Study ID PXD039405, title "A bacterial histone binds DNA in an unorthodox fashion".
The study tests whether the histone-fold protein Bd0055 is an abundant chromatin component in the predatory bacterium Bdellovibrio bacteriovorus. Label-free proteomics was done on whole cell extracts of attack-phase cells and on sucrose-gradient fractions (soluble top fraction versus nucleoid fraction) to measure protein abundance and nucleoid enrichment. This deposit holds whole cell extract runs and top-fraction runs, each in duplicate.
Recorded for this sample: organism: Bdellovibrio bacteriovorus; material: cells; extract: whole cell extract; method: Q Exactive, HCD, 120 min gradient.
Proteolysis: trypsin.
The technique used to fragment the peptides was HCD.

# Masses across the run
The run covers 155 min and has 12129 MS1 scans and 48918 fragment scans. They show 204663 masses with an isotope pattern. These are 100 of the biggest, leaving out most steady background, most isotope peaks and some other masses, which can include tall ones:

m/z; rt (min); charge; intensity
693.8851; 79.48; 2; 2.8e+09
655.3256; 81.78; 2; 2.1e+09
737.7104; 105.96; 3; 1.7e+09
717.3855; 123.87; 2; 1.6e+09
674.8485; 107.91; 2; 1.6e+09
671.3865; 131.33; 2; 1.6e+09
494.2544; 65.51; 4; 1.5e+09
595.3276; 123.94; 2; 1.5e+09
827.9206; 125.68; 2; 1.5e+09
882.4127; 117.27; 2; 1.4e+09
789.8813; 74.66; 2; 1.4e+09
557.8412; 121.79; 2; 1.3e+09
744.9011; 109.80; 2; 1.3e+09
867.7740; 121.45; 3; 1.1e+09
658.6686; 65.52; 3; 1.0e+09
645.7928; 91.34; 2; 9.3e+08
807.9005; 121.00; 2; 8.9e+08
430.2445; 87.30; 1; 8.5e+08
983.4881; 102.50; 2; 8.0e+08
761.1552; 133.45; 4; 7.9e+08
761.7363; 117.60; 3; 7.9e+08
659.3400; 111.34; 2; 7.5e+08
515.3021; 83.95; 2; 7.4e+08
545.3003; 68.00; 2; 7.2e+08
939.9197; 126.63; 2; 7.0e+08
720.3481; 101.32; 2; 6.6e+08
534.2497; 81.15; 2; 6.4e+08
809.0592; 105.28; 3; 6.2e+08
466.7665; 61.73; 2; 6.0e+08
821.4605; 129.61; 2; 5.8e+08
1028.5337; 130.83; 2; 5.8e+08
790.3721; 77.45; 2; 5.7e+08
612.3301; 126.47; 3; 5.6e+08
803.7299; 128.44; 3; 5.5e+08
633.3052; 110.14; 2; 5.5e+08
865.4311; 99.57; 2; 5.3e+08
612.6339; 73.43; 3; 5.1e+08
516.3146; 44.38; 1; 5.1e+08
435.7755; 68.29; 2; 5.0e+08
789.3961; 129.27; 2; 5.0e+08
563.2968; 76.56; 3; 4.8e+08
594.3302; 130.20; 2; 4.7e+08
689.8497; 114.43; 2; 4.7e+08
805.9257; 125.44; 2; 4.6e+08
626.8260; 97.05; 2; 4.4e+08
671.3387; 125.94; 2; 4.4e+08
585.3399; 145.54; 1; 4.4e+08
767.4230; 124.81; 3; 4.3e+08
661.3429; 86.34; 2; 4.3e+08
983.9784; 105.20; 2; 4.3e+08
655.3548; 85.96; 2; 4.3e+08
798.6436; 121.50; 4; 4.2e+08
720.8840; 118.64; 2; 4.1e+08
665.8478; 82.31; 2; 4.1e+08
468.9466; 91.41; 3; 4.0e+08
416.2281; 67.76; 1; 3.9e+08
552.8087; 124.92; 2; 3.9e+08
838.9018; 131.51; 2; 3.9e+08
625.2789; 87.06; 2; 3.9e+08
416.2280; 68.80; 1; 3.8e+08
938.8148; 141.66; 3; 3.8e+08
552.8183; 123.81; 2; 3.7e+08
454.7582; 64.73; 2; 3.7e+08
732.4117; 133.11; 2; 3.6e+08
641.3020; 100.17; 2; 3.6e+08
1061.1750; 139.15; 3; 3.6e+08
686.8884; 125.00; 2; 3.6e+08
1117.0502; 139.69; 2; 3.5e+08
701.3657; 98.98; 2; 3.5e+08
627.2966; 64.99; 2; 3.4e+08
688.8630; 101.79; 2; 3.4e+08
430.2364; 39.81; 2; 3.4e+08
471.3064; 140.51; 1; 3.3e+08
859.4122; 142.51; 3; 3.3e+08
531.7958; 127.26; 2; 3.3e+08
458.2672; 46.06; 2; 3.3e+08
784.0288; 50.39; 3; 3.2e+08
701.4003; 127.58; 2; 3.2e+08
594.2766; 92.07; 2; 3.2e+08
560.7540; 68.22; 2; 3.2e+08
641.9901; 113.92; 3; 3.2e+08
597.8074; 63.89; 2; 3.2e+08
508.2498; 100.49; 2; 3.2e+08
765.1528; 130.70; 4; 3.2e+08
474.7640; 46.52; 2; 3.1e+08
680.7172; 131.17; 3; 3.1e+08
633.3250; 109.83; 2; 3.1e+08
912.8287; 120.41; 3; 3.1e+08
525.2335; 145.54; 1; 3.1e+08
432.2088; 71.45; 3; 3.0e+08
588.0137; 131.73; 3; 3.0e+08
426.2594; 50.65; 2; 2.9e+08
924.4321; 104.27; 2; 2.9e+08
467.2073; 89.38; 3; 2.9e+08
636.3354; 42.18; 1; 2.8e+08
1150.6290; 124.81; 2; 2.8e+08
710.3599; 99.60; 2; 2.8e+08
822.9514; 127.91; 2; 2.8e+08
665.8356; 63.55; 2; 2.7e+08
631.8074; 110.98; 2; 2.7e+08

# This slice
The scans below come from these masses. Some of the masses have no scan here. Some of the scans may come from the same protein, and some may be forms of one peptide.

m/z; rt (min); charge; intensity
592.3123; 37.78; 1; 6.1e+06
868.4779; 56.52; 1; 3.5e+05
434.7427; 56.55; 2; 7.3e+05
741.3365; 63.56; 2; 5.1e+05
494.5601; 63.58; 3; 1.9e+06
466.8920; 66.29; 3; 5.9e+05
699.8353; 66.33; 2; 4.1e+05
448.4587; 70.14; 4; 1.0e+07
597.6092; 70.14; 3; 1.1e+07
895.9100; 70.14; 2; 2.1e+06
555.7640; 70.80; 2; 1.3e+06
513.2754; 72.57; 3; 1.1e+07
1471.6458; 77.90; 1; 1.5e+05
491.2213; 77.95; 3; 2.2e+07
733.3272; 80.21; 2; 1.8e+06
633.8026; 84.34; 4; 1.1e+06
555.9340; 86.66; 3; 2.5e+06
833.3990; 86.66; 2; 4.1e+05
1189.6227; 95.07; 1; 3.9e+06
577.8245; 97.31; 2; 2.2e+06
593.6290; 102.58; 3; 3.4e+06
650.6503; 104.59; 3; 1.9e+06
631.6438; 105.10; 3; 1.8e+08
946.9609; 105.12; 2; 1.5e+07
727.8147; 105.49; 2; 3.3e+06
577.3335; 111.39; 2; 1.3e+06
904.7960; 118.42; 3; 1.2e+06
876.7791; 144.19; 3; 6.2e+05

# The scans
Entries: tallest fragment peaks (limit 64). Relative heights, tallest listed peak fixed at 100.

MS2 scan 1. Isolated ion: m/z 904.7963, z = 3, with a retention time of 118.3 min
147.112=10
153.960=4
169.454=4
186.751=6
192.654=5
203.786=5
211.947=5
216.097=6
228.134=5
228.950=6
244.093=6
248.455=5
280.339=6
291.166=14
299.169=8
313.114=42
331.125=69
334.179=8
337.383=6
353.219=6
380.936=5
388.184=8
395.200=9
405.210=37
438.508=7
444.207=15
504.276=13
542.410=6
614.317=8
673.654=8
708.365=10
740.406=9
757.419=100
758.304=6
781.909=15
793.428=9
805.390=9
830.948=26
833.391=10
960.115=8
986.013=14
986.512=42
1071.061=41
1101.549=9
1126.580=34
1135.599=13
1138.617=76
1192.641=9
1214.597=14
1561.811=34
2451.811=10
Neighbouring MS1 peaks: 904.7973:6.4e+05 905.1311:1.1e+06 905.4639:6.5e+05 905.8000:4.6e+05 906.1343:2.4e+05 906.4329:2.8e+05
Interpreted peaks:
- 147.112: y1
- 291.166: y3
- 405.210: y4
- 504.276: y5
- 757.419: y8
- 1138.617: y13
- 1561.811: y18
- 830.948: y19^2
- 986.013: y21^2
- 1071.061: y23^2
- 331.125: b3
- 444.207: b4
- 388.184: y4-NH3
- 740.406: y8-NH3
- 708.365: y16-H2O^2
- 1126.580: y24-NH3^2
- 313.114: b3-H2O
- 216.097: int SQ
- 228.134: int VGA
- 299.169: int IQG
- 334.179: int GLY
- 353.219: int VPGV
Candidate: DSQIQGLYFVGAGTHPGAGVPGVVNSGK
Probability correct: 90%

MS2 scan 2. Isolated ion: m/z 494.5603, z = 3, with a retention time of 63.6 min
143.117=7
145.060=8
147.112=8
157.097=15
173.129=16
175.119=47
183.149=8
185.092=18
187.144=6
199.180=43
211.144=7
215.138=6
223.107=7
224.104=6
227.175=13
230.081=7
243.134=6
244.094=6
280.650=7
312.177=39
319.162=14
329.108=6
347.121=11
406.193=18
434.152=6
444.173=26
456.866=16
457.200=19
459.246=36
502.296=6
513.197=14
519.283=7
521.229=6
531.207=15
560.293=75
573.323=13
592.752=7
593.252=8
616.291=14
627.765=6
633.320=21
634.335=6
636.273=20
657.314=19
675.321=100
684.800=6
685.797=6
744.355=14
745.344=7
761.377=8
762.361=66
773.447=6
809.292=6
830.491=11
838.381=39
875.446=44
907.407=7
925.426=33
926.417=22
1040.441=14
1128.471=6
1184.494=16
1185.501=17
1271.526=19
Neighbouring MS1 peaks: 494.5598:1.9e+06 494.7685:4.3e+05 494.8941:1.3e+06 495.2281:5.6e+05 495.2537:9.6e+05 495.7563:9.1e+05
Interpreted peaks:
- 175.119: y1
- 312.177: y2
- 459.246: y3
- 560.293: y4
- 280.650: y4^2
- 675.321: y5
- 838.381: y6
- 1040.441: y8
- 1184.494: y10
- 592.752: y10^2
- 1271.526: y11
- 636.273: y11^2
- 684.800: y12^2
- 456.866: y12^3
- 211.144: b2
- 657.314: y5-H2O
- 907.407: y7-H2O
- 183.149: a2
- 145.060: int SG
- 157.097: int PS-CO
- 185.092: int PS
- 347.121: int SGSD
- 444.173: int PSGSD
- 531.207: int PSGSDS
- 457.200: y12^3 iso1
- 593.252: y10^2 iso1
- 1185.501: y10 iso1
Candidate: LPSGSDSYDTFHR
Probability correct: 99%

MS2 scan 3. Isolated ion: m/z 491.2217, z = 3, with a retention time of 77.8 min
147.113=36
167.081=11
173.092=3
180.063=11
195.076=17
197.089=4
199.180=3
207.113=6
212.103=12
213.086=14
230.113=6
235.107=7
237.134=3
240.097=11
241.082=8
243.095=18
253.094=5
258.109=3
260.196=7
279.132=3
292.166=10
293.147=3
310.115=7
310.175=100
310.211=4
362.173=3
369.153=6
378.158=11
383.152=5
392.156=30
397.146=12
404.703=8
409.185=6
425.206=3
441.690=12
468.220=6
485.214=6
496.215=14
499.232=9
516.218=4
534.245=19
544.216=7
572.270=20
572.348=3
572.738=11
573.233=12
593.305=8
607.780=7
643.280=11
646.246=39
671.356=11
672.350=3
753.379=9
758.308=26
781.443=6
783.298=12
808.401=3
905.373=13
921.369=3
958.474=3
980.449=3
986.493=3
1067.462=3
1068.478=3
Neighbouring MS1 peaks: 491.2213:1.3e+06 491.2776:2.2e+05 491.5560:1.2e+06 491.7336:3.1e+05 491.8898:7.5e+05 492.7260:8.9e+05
Interpreted peaks:
- 147.113: y1
- 310.175: y2
- 425.206: y3
- 572.270: y4
- 808.401: y6
- 404.703: y6^2
- 980.449: y8
- 534.245: y9^2
- 607.780: y10^2
- 258.109: b2
- 292.166: y2-H2O
- 293.147: y2-NH3
- 240.097: b2-H2O
- 241.082: b2-NH3
- 646.246: b6-H2O
- 783.298: b7-H2O
- 392.156: b7-H2O^2
- 441.690: b8-H2O^2
- 572.738: b10-H2O^2
- 573.233: b10-NH3^2
- 230.113: a2
- 485.214: precursor-H2O^3
- 207.113: int FS-CO
- 235.107: int FS
- 237.134: int HV
- 253.094: int DH
- 310.115: int GDH
- 362.173: int VFD
- 397.146: int SGDH
- 409.185: int GDHV
- 499.232: int DHVF
Candidate: QEFSGDHVFDYK
Probability correct: 99%

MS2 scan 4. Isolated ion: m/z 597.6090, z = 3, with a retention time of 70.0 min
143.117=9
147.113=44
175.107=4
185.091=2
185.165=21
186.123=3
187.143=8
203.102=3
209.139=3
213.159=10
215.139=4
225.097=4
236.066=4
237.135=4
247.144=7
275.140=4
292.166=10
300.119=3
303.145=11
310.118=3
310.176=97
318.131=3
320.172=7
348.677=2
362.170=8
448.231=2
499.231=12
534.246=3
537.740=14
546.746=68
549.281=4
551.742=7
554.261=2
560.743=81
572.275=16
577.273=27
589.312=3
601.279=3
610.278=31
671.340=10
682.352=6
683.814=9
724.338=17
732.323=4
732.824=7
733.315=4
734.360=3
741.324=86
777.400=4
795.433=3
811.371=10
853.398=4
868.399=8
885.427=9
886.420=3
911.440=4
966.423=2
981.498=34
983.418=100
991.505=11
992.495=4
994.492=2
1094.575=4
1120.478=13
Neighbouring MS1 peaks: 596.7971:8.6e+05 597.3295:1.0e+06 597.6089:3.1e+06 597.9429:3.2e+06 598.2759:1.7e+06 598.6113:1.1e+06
Relative to scan 3, the neutral mass is about 319.16 Da heavier. Shared peaks include scan 3's y1, y2, y4 and y9^2. Shifted by that mass: that scan's b2 to 577.273 (b4 here).
Interpreted peaks:
- 147.113: y1
- 310.176: y2
- 572.275: y4
- 671.340: y5
- 534.246: y9^2
- 320.172: b2
- 448.231: b3
- 577.273: b4
- 724.338: b5
- 811.371: b6
- 868.399: b7
- 983.418: b8
- 1120.478: b9
- 560.743: b9^2
- 610.278: b10^2
- 683.814: b11^2
- 741.324: b12^2
- 292.166: y2-H2O
- 554.261: y4-H2O
- 303.145: b2-NH3
- 551.742: b9-H2O^2
- 601.279: b10-H2O^2
- 732.323: b12-H2O^2
- 549.281: a4
- 209.139: int HV-CO
- 237.135: int HV
- 247.144: int VF
- 362.170: int VFD
- 499.231: int DHVF
- 732.824: b12-H2O^2 iso1
Candidate: YRQEFSGDHVFDYK
Probability correct: 99%

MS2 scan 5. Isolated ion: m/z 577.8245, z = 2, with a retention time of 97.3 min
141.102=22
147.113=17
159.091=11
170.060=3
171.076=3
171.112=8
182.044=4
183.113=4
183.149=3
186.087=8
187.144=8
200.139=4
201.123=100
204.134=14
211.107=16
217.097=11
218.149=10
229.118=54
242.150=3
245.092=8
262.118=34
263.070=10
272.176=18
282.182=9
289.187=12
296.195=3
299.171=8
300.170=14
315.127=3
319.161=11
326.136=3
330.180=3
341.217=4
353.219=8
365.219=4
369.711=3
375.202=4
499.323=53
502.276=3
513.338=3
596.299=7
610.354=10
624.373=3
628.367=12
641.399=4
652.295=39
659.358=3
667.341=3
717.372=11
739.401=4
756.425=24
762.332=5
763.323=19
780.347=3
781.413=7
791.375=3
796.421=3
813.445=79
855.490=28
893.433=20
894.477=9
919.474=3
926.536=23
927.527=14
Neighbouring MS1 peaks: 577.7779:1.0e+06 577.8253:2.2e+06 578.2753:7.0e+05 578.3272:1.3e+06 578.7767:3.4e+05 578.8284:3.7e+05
Interpreted peaks:
- 147.113: y1
- 218.149: y2
- 289.187: y3
- 499.323: y5
- 628.367: y6
- 756.425: y7
- 813.445: y8
- 926.536: y9
- 229.118: b2
- 200.139: y2-H2O
- 610.354: y6-H2O
- 739.401: y7-NH3
- 369.711: y7-H2O^2
- 796.421: y8-NH3
- 211.107: b2-H2O
- 201.123: a2
- 171.112: int LG
- 186.087: int GQ
- 282.182: int PLA
- 299.171: int LGQ
- 315.127: int GQE
- 353.219: int PLAA
Candidate: DLLGQEPLAAK
Probability correct: 99%

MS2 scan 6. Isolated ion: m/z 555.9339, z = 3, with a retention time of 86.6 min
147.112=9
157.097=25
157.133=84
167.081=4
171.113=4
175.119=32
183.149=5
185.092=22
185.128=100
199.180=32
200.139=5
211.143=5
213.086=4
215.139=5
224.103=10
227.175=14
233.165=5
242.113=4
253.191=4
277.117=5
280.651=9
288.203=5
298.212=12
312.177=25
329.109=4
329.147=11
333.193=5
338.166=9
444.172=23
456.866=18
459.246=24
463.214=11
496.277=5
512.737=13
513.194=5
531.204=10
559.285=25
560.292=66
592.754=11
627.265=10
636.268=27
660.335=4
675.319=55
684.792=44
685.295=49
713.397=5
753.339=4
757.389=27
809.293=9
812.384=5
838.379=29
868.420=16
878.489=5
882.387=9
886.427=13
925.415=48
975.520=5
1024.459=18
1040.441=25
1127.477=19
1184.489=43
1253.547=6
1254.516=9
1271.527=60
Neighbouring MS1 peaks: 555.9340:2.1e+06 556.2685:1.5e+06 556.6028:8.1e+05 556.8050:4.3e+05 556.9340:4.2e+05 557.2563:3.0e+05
Against scan 2, this peptide measures about 184.12 Da heavier. The peaks in common include that scan's y6, y8, y10, y10^2, y11, y11^2, y12^2 and y12^3.
Interpreted peaks:
- 175.119: y1
- 312.177: y2
- 459.246: y3
- 560.292: y4
- 280.651: y4^2
- 675.319: y5
- 338.166: y5^2
- 838.379: y6
- 925.415: y7
- 463.214: y7^2
- 1040.441: y8
- 1127.477: y9
- 1184.489: y10
- 592.754: y10^2
- 1271.527: y11
- 636.268: y11^2
- 684.792: y12^2
- 456.866: y12^3
- 185.128: b2
- 298.212: b3
- 627.265: y11-H2O^2
- 157.133: a2
- 157.097: int PS-CO
- 167.081: int PS-H2O
- 183.149: int LP-CO
- 185.092: int PS
- 199.180: int LL-CO
- 211.143: int LP
- 224.103: int PSG-H2O
- 227.175: int LL
- 242.113: int PSG
- 329.147: int PSGS
- 444.172: int PSGSD
- 531.204: int PSGSDS
- 685.295: y12^2 iso1
Candidate: ALLPSGSDSYDTFHR
Probability correct: 99%

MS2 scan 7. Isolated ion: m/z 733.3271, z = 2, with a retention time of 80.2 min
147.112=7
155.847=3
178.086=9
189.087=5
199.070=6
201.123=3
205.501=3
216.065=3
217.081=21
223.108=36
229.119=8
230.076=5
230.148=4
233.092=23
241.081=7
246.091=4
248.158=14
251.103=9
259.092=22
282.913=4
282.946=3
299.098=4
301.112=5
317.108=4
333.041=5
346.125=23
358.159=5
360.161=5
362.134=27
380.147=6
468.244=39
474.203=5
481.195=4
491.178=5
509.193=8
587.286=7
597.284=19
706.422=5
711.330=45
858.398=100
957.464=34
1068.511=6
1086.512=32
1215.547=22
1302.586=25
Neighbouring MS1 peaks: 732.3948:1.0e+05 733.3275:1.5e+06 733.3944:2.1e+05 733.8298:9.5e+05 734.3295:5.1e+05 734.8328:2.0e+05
Interpreted peaks:
- 147.112: y1
- 248.158: y2
- 468.244: y4
- 597.284: y5
- 711.330: y6
- 858.398: y7
- 957.464: y8
- 1086.512: y9
- 1215.547: y10
- 1302.586: y11
- 251.103: b2
- 380.147: b3
- 509.193: b4
- 230.148: y2-H2O
- 1068.511: y9-H2O
- 233.092: b2-H2O
- 362.134: b3-H2O
- 491.178: b4-H2O
- 223.108: a2
- 481.195: a4
- 189.087: int SE-CO
- 199.070: int SE-H2O
- 201.123: int EV-CO
- 217.081: int SE
- 229.119: int EV
- 241.081: int EE-H2O
- 259.092: int EE
- 301.112: int NEG
- 346.125: int SEE
- 358.159: int EEV
Candidate: YSEEVFNEGYTK
Probability correct: 99%

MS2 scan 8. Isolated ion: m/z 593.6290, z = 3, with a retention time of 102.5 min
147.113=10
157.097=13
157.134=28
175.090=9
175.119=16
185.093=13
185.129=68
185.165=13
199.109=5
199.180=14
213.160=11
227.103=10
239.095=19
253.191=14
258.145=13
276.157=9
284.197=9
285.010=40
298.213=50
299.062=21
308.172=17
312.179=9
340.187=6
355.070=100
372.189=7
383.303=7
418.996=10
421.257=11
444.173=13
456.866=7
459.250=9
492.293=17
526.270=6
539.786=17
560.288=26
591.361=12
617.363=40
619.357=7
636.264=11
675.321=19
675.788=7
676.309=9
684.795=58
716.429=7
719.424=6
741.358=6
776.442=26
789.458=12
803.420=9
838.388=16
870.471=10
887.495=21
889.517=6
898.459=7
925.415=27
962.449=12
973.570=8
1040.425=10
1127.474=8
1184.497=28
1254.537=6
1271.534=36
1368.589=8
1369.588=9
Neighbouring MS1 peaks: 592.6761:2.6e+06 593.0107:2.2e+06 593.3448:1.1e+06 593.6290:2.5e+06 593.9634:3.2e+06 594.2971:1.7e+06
Relative to scan 6, the neutral mass is about 113.09 Da heavier. Shared peaks include that scan's y6, y7, y8, y9, y10, y11, y11^2 and y12^2. Shifted by that mass: scan 6's b2 to 298.213 (b3 here).
Interpreted peaks:
- 175.119: y1
- 312.179: y2
- 459.250: y3
- 560.288: y4
- 675.321: y5
- 838.388: y6
- 925.415: y7
- 1040.425: y8
- 1127.474: y9
- 1184.497: y10
- 1271.534: y11
- 636.264: y11^2
- 1368.589: y12
- 684.795: y12^2
- 185.129: b2
- 298.213: b3
- 675.788: y12-H2O^2
- 157.134: a2
- 444.173: int PSGSD
- 1369.588: y12 iso1
Candidate: LALLPSGSDSYDTFHR
Probability correct: 99%

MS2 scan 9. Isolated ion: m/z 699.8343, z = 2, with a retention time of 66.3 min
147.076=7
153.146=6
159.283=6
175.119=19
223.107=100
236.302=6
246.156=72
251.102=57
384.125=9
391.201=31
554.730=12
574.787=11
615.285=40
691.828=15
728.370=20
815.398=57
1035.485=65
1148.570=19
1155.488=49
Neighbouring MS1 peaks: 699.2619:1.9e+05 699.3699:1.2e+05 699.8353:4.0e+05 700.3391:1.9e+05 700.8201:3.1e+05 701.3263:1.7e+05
Interpreted peaks:
- 175.119: y1
- 615.285: y5
- 728.370: y6
- 815.398: y7
- 1035.485: y9
- 1148.570: y10
- 574.787: y10^2
- 251.102: b2
- 223.107: a2
Candidate: SYLGYSISHTDR
Probability correct: 99%

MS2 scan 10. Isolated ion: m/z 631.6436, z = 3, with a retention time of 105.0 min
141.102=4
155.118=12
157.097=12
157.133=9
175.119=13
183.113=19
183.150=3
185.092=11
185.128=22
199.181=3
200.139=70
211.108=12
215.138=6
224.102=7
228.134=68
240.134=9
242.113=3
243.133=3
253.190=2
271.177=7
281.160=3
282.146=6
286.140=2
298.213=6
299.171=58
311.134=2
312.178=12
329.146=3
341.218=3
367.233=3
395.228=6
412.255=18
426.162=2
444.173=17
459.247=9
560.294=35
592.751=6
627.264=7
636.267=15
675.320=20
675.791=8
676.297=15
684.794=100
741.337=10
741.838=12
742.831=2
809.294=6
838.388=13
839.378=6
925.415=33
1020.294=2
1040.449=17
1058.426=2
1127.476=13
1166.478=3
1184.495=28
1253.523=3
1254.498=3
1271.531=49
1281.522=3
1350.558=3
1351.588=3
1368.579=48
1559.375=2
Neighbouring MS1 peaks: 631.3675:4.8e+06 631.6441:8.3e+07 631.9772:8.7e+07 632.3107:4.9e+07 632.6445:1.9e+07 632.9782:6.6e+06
Against scan 8, this peptide measures about 114.04 Da heavier. Recurring here: that scan's y7, y8, y9, y10, y11, y11^2, y12 and y12^2. Shifted by that mass: that scan's b2 to 299.171 (b3 here), b3 to 412.255 (b4 here).
Interpreted peaks:
- 175.119: y1
- 312.178: y2
- 459.247: y3
- 560.294: y4
- 675.320: y5
- 838.388: y6
- 925.415: y7
- 1040.449: y8
- 1127.476: y9
- 1184.495: y10
- 592.751: y10^2
- 1271.531: y11
- 636.267: y11^2
- 1368.579: y12
- 684.794: y12^2
- 741.337: y13^2
- 228.134: b2
- 299.171: b3
- 412.255: b4
- 1166.478: y10-H2O
- 1253.523: y11-H2O
- 1254.498: y11-NH3
- 627.264: y11-H2O^2
- 1350.558: y12-H2O
- 675.791: y12-H2O^2
- 211.108: b2-NH3
- 281.160: b3-H2O
- 282.146: b3-NH3
- 395.228: b4-NH3
- 200.139: a2
- 271.177: a3
- 157.097: int PS-CO
- 157.133: int LA-CO
- 185.092: int PS
- 185.128: int LA
- 224.102: int PSG-H2O
- 242.113: int PSG
- 298.213: int LAL
- 329.146: int PSGS
- 444.173: int PSGSD
- 741.838: y13^2 iso1
Candidate: NLALLPSGSDSYDTFHR
Probability correct: 99%

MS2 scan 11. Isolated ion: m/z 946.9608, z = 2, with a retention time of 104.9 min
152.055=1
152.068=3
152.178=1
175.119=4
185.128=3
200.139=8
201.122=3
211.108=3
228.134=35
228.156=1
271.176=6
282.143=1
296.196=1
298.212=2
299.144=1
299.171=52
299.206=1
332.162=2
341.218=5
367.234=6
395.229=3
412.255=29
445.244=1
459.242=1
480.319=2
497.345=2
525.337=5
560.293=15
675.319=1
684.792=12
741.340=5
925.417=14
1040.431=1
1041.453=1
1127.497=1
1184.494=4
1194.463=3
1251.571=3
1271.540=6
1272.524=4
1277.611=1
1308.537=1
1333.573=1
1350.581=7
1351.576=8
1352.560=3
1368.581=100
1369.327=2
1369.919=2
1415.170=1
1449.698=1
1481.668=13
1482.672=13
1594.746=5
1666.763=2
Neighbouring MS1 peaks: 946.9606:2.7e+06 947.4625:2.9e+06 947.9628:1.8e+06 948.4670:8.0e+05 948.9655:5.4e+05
The same neutral mass as scan 10, in a different charge state and at about the same time. The peaks in common include that scan's y4, y5, y7, y8, y10, y12, y12^2 and y13^2.
Interpreted peaks:
- 175.119: y1
- 459.242: y3
- 560.293: y4
- 675.319: y5
- 925.417: y7
- 1040.431: y8
- 1184.494: y10
- 1368.581: y12
- 684.792: y12^2
- 1481.668: y13
- 741.340: y13^2
- 1594.746: y14
- 228.134: b2
- 299.171: b3
- 412.255: b4
- 525.337: b5
- 1350.581: y12-H2O
- 211.108: b2-NH3
- 282.143: b3-NH3
- 395.229: b4-NH3
- 200.139: a2
- 271.176: a3
- 497.345: a5
- 185.128: int LA
- 298.212: int LAL
- 1351.576: y12-H2O iso1
- 1482.672: y13 iso1
Candidate: NLALLPSGSDSYDTFHR
Probability correct: 99%
Further peaks fit a co-eluting peptide: TVMIVVSDSQETIENTK, charge 2, m/z 947.48; its peaks: b2 201.122, b3 332.162, b4 445.244, y11 1251.571, y13 1449.698

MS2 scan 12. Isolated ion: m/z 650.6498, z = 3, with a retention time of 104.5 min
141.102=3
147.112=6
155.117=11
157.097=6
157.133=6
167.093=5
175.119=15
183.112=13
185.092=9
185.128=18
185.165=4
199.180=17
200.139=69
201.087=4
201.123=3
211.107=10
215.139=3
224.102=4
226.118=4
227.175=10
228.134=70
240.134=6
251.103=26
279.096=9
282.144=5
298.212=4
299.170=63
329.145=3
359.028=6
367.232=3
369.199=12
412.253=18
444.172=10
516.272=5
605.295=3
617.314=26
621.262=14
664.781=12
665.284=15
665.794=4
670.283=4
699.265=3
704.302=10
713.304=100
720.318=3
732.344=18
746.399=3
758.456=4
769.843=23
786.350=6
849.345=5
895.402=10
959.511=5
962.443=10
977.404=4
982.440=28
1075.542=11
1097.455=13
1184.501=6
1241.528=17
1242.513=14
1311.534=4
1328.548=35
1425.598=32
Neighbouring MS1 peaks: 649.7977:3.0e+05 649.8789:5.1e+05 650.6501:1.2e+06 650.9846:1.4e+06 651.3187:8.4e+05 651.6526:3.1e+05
Relative to scan 10, this peptide measures about 57.02 Da heavier. Recurring here: that scan's b2, b3, b4 and y1. Shifted by that mass: that scan's y2 to 369.199, y3 to 516.272, y4 to 617.314, y5 to 732.344, y6 to 895.402.
Interpreted peaks:
- 175.119: y1
- 369.199: y2
- 516.272: y3
- 617.314: y4
- 732.344: y5
- 895.402: y6
- 982.440: y7
- 1097.455: y8
- 1184.501: y9
- 1241.528: y10
- 621.262: y10^2
- 1328.548: y11
- 664.781: y11^2
- 1425.598: y12
- 713.304: y12^2
- 769.843: y13^2
- 228.134: b2
- 299.170: b3
- 412.253: b4
- 1311.534: y11-NH3
- 704.302: y12-H2O^2
- 211.107: b2-NH3
- 282.144: b3-NH3
- 200.139: a2
- 157.097: int PS-CO
- 157.133: int LA-CO
- 185.092: int PS
- 185.128: int LA
- 199.180: int LL-CO
- 227.175: int LL
- 251.103: int SY
- 279.096: int YD
- 298.212: int LAL
- 329.145: int PSGS
- 444.172: int PSGSD
- 665.284: y11^2 iso1
Candidate: NLALLPSGSDSYDTFH[+57.0215]R
Probability correct: 90%

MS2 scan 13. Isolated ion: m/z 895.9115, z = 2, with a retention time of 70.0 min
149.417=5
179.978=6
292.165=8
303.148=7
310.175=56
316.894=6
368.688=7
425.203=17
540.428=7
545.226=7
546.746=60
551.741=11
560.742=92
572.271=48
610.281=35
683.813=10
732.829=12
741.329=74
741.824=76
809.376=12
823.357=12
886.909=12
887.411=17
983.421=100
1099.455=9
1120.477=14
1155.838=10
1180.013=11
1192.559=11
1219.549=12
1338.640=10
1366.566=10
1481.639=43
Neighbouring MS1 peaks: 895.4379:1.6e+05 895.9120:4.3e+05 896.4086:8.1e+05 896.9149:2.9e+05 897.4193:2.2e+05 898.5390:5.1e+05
Same neutral mass as scan 4, in a different charge state and at about the same time. Shared peaks include scan 4's b8, b9, b9^2, b10^2, b11^2, b12^2, y2 and y4.
Interpreted peaks:
- 310.175: y2
- 425.203: y3
- 572.271: y4
- 983.421: b8
- 1120.477: b9
- 560.742: b9^2
- 1219.549: b10
- 610.281: b10^2
- 683.813: b11^2
- 1481.639: b12
- 741.329: b12^2
- 292.165: y2-H2O
- 303.148: b2-NH3
- 551.741: b9-H2O^2
- 886.909: precursor-H2O^2
- 741.824: b12^2 iso1
- 887.411: precursor-H2O^2 iso1
Candidate: YRQEFSGDHVFDYK
Probability correct: 90%

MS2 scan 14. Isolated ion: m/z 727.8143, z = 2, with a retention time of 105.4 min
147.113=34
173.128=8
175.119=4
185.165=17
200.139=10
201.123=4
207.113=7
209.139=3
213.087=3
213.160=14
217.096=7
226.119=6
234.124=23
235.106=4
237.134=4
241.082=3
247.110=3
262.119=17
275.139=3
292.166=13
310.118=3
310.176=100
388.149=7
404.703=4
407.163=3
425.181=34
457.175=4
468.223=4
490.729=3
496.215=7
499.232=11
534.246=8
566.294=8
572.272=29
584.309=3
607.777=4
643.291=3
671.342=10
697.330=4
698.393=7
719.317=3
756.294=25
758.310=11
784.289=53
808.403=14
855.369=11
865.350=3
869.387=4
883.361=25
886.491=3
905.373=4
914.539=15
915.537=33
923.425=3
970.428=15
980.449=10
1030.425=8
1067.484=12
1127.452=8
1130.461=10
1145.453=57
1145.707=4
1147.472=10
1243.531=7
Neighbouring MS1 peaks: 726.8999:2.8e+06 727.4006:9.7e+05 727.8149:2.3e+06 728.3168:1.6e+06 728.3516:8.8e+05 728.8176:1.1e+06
Relative to scan 3, the neutral mass is about 17.03 Da lighter. Recurring here: that scan's y1, y2, y4, y6, y6^2, y8, y9^2 and y10^2. Moved by the same mass: scan 3's b2 to 241.082.
Interpreted peaks:
- 147.113: y1
- 310.176: y2
- 572.272: y4
- 671.342: y5
- 808.403: y6
- 404.703: y6^2
- 923.425: y7
- 980.449: y8
- 490.729: y8^2
- 1067.484: y9
- 534.246: y9^2
- 607.777: y10^2
- 241.082: b2
- 388.149: b3
- 784.289: b7
- 883.361: b8
- 1030.425: b9
- 1145.453: b10
- 292.166: y2-H2O
- 457.175: b4-H2O
- 865.350: b8-H2O
- 1127.452: b10-H2O
- 213.087: a2
- 756.294: a7
- 855.369: a8
- 207.113: int FS-CO
- 209.139: int HV-CO
- 217.096: int FS-H2O
- 235.106: int FS
- 237.134: int HV
- 499.232: int DHVF
Candidate: [-17.0265]-QEFSGDHVFDYK
Probability correct: 99%

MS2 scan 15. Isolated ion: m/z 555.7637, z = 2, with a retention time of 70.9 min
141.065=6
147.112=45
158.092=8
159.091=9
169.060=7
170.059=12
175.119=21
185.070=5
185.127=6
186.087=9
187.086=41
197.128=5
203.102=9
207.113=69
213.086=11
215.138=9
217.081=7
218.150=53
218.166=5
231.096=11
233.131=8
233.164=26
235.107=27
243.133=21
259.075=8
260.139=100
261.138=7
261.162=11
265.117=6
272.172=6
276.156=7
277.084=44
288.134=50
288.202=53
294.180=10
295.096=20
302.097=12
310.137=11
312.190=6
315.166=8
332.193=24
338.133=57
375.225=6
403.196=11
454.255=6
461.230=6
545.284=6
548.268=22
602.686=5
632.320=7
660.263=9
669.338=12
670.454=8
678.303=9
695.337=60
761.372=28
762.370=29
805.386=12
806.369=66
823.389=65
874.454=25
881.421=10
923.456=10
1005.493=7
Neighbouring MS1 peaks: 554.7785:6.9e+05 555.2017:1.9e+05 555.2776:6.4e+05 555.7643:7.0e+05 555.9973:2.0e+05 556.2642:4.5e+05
Interpreted peaks:
- 147.112: y1
- 218.150: y2
- 332.193: y3
- 461.230: y4
- 548.268: y5
- 695.337: y6
- 823.389: y7
- 288.134: b2
- 315.166: y3-NH3
- 678.303: y6-NH3
- 805.386: y7-H2O
- 806.369: y7-NH3
- 403.196: y7-H2O^2
- 260.139: a2
- 158.092: int NA-CO
- 186.087: int NA
- 207.113: int FS-CO
- 217.081: int SE
- 235.107: int FS
- 159.091: immonium W
Candidate: TWQFSENAK
Probability correct: 99%

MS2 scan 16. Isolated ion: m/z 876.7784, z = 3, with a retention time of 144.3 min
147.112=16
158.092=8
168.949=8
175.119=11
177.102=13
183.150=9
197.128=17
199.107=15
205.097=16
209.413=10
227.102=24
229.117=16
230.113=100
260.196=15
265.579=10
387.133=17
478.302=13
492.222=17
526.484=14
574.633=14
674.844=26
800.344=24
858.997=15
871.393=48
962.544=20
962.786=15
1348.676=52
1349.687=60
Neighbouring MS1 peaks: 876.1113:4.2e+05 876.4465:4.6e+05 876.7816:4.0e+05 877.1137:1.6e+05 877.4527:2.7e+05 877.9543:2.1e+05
Interpreted peaks:
- 147.112: y1
- 260.196: y2
- 478.302: y4
- 962.544: y8
- 1348.676: y11
- 674.844: y11^2
- 205.097: b2
- 177.102: a2
- 387.133: int PEC[+57.0215]
- 1349.687: y11 iso1
Candidate: GFTFDAGPTVITAPEC[+57.0215]LEELFALK at M+2
Probability correct: 90%

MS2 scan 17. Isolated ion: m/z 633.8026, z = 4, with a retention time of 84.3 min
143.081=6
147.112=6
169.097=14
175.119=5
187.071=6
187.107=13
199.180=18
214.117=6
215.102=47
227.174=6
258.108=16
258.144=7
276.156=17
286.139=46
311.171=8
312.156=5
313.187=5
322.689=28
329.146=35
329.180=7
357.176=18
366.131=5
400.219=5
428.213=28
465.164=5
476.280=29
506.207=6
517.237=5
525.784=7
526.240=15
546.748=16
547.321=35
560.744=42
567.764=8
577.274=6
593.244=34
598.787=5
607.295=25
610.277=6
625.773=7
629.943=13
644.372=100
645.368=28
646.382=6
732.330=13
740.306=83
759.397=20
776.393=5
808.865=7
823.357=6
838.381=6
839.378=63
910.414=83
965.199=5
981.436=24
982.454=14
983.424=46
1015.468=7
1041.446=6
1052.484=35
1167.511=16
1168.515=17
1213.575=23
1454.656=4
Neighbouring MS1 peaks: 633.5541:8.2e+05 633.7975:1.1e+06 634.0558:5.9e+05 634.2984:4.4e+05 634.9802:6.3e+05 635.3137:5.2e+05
Interpreted peaks:
- 175.119: y1
- 476.280: y4
- 547.321: y5
- 644.372: y6
- 322.689: y6^2
- 759.397: y7
- 525.784: y9^2
- 577.274: b4
- 983.424: b8
- 560.744: b9^2
- 610.277: b10^2
- 629.943: b15^3
- 732.330: b12-H2O^2
Candidate: YRQEFSGDHVFDYKDPASLTR at M+1
Probability correct: 99%

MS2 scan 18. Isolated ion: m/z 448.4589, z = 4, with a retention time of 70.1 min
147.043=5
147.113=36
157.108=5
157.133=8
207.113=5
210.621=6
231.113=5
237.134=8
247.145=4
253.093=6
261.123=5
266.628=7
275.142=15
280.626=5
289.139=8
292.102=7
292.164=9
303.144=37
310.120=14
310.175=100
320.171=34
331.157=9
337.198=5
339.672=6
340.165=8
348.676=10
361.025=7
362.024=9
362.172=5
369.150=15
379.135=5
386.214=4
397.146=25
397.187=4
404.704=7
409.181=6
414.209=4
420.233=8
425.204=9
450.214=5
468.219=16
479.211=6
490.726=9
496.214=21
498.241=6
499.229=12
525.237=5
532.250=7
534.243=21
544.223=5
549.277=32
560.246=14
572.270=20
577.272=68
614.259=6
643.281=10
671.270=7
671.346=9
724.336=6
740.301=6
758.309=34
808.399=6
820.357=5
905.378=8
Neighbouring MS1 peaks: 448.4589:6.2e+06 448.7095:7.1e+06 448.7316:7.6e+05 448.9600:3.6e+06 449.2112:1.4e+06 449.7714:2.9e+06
The same neutral mass as scan 4, in a different charge state and at about the same time. The peaks in common include that scan's b2, b4, b5, y1, y2, y4, y5 and y9^2.
Interpreted peaks:
- 147.113: y1
- 310.175: y2
- 425.204: y3
- 572.270: y4
- 671.346: y5
- 808.399: y6
- 404.704: y6^2
- 490.726: y8^2
- 534.243: y9^2
- 320.171: b2
- 577.272: b4
- 289.139: b4^2
- 724.336: b5
- 292.164: y2-H2O
- 525.237: y9-H2O^2
- 303.144: b2-NH3
- 560.246: b4-NH3
- 280.626: b4-NH3^2
- 397.187: b6-H2O^2
- 420.233: a3
- 549.277: a4
- 237.134: int HV
- 247.145: int VF
- 253.093: int DH
- 362.172: int VFD
- 397.146: int SGDH
- 409.181: int GDHV
- 414.209: int RQE
- 499.229: int DHVF
Candidate: YRQEFSGDHVFDYK
Probability correct: 99%

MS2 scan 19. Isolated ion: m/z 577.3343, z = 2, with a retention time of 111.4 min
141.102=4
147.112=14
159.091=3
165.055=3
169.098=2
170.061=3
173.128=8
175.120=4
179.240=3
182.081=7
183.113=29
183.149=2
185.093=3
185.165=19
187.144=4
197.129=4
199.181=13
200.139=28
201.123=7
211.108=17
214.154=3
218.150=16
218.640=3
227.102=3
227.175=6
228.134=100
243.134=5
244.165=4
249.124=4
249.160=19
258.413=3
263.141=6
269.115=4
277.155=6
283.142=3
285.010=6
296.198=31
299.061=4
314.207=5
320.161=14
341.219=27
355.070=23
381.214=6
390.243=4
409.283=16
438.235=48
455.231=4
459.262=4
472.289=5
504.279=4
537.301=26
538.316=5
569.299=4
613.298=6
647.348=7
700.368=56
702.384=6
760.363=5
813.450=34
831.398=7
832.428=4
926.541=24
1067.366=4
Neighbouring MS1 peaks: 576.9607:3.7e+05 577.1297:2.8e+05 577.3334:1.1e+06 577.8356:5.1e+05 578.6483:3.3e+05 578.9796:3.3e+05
Interpreted peaks:
- 147.112: y1
- 218.150: y2
- 381.214: y3
- 438.235: y4
- 537.301: y5
- 700.368: y6
- 813.450: y7
- 926.541: y8
- 228.134: b2
- 341.219: b3
- 201.123: y2-NH3
- 211.108: b2-NH3
- 200.139: a2
- 199.181: int LL-CO
- 227.175: int LL
- 249.160: int LY-CO
- 263.141: int YV
- 277.155: int LY
- 320.161: int YVG
- 504.279: int NLLY
Candidate: LNLLYVGYAK
Probability correct: 99%

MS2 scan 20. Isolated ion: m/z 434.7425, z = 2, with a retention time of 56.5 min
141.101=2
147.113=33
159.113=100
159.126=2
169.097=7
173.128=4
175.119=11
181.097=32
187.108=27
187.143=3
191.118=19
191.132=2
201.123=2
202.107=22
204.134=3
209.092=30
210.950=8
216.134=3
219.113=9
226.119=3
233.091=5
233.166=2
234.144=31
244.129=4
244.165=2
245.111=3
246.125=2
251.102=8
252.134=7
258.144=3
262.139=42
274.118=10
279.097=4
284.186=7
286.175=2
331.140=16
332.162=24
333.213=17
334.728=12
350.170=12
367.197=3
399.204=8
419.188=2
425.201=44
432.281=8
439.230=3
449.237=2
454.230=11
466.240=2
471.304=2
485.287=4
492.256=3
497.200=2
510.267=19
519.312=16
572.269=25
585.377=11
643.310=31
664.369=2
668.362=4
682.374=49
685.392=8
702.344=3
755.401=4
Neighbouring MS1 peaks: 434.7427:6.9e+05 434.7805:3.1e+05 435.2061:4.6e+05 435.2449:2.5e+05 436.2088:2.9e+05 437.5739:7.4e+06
Interpreted peaks:
- 147.113: y1
- 234.144: y2
- 333.213: y3
- 432.281: y4
- 519.312: y5
- 682.374: y6
- 187.108: b2
- 350.170: b3
- 216.134: y2-H2O
- 664.369: y6-H2O
- 169.097: b2-H2O
- 332.162: b3-H2O
- 419.188: b4-H2O
- 159.113: a2
- 233.091: int YS-H2O
- 251.102: int YS
- 286.175: int SVV
- 449.237: int VYSV
Candidate: SVYSVVSK
Probability correct: 99%

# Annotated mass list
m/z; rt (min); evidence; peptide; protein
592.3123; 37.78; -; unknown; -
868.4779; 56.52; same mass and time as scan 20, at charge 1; SVYSVVSK; Phytoene dehydrogenase (Q6MMB2)
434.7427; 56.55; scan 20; SVYSVVSK; Phytoene dehydrogenase (Q6MMB2)
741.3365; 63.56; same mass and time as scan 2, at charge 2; LPSGSDSYDTFHR; rpsR
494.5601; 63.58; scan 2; LPSGSDSYDTFHR; rpsR
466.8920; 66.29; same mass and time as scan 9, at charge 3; SYLGYSISHTDR; Sco1/SenC family protein (Q6MID8)
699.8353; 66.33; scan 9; SYLGYSISHTDR; Sco1/SenC family protein (Q6MID8)
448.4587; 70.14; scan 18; YRQEFSGDHVFDYK; rpsR
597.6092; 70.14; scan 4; YRQEFSGDHVFDYK; rpsR
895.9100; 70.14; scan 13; YRQEFSGDHVFDYK; rpsR
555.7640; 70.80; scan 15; TWQFSENAK; Sco1/SenC family protein (Q6MID8)
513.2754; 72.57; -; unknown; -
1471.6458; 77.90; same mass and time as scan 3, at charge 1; QEFSGDHVFDYK; rpsR
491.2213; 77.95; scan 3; QEFSGDHVFDYK; rpsR
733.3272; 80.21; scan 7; YSEEVFNEGYTK; Phytoene dehydrogenase (Q6MMB2)
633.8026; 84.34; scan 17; YRQEFSGDHVFDYKDPASLTR at M+1; rpsR
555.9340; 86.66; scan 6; ALLPSGSDSYDTFHR; rpsR
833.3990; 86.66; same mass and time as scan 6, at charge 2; ALLPSGSDSYDTFHR; rpsR
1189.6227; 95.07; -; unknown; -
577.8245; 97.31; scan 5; DLLGQEPLAAK; Phytoene dehydrogenase (Q6MMB2)
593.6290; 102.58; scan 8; LALLPSGSDSYDTFHR; rpsR
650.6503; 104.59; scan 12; NLALLPSGSDSYDTFH[+57.0215]R; rpsR
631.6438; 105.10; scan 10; NLALLPSGSDSYDTFHR; rpsR
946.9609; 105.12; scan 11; NLALLPSGSDSYDTFHR; rpsR
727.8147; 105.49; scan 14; [-17.0265]-QEFSGDHVFDYK; rpsR
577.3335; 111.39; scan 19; LNLLYVGYAK; Sco1/SenC family protein (Q6MID8)
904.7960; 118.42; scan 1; DSQIQGLYFVGAGTHPGAGVPGVVNSGK; Phytoene dehydrogenase (Q6MMB2)
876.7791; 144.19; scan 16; GFTFDAGPTVITAPEC[+57.0215]LEELFALK at M+2; Phytoene dehydrogenase (Q6MMB2)

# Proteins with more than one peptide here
- Scans 1, 5, 7, 16 and 20: 5 peptides of Phytoene dehydrogenase (Bd1724, Q6MMB2). These scans cover residues 50-73, 130-141, 168-175, 285-295 and 457-484 of its 495 residues.
- Scans 2, 3, 4, 6, 8, 10, 11, 12, 13, 14, 17 and 18: 7 peptides of Small ribosomal subunit protein bS18 (rpsR, Q6MPB8). These scans cover residues 9-29 and 62-78 of its 89 residues.
- Scans 9, 15 and 19: 3 peptides of Sco1/SenC family protein (Bd3223, Q6MID8). These scans cover residues 69-77, 79-88 and 172-183 of its 214 residues.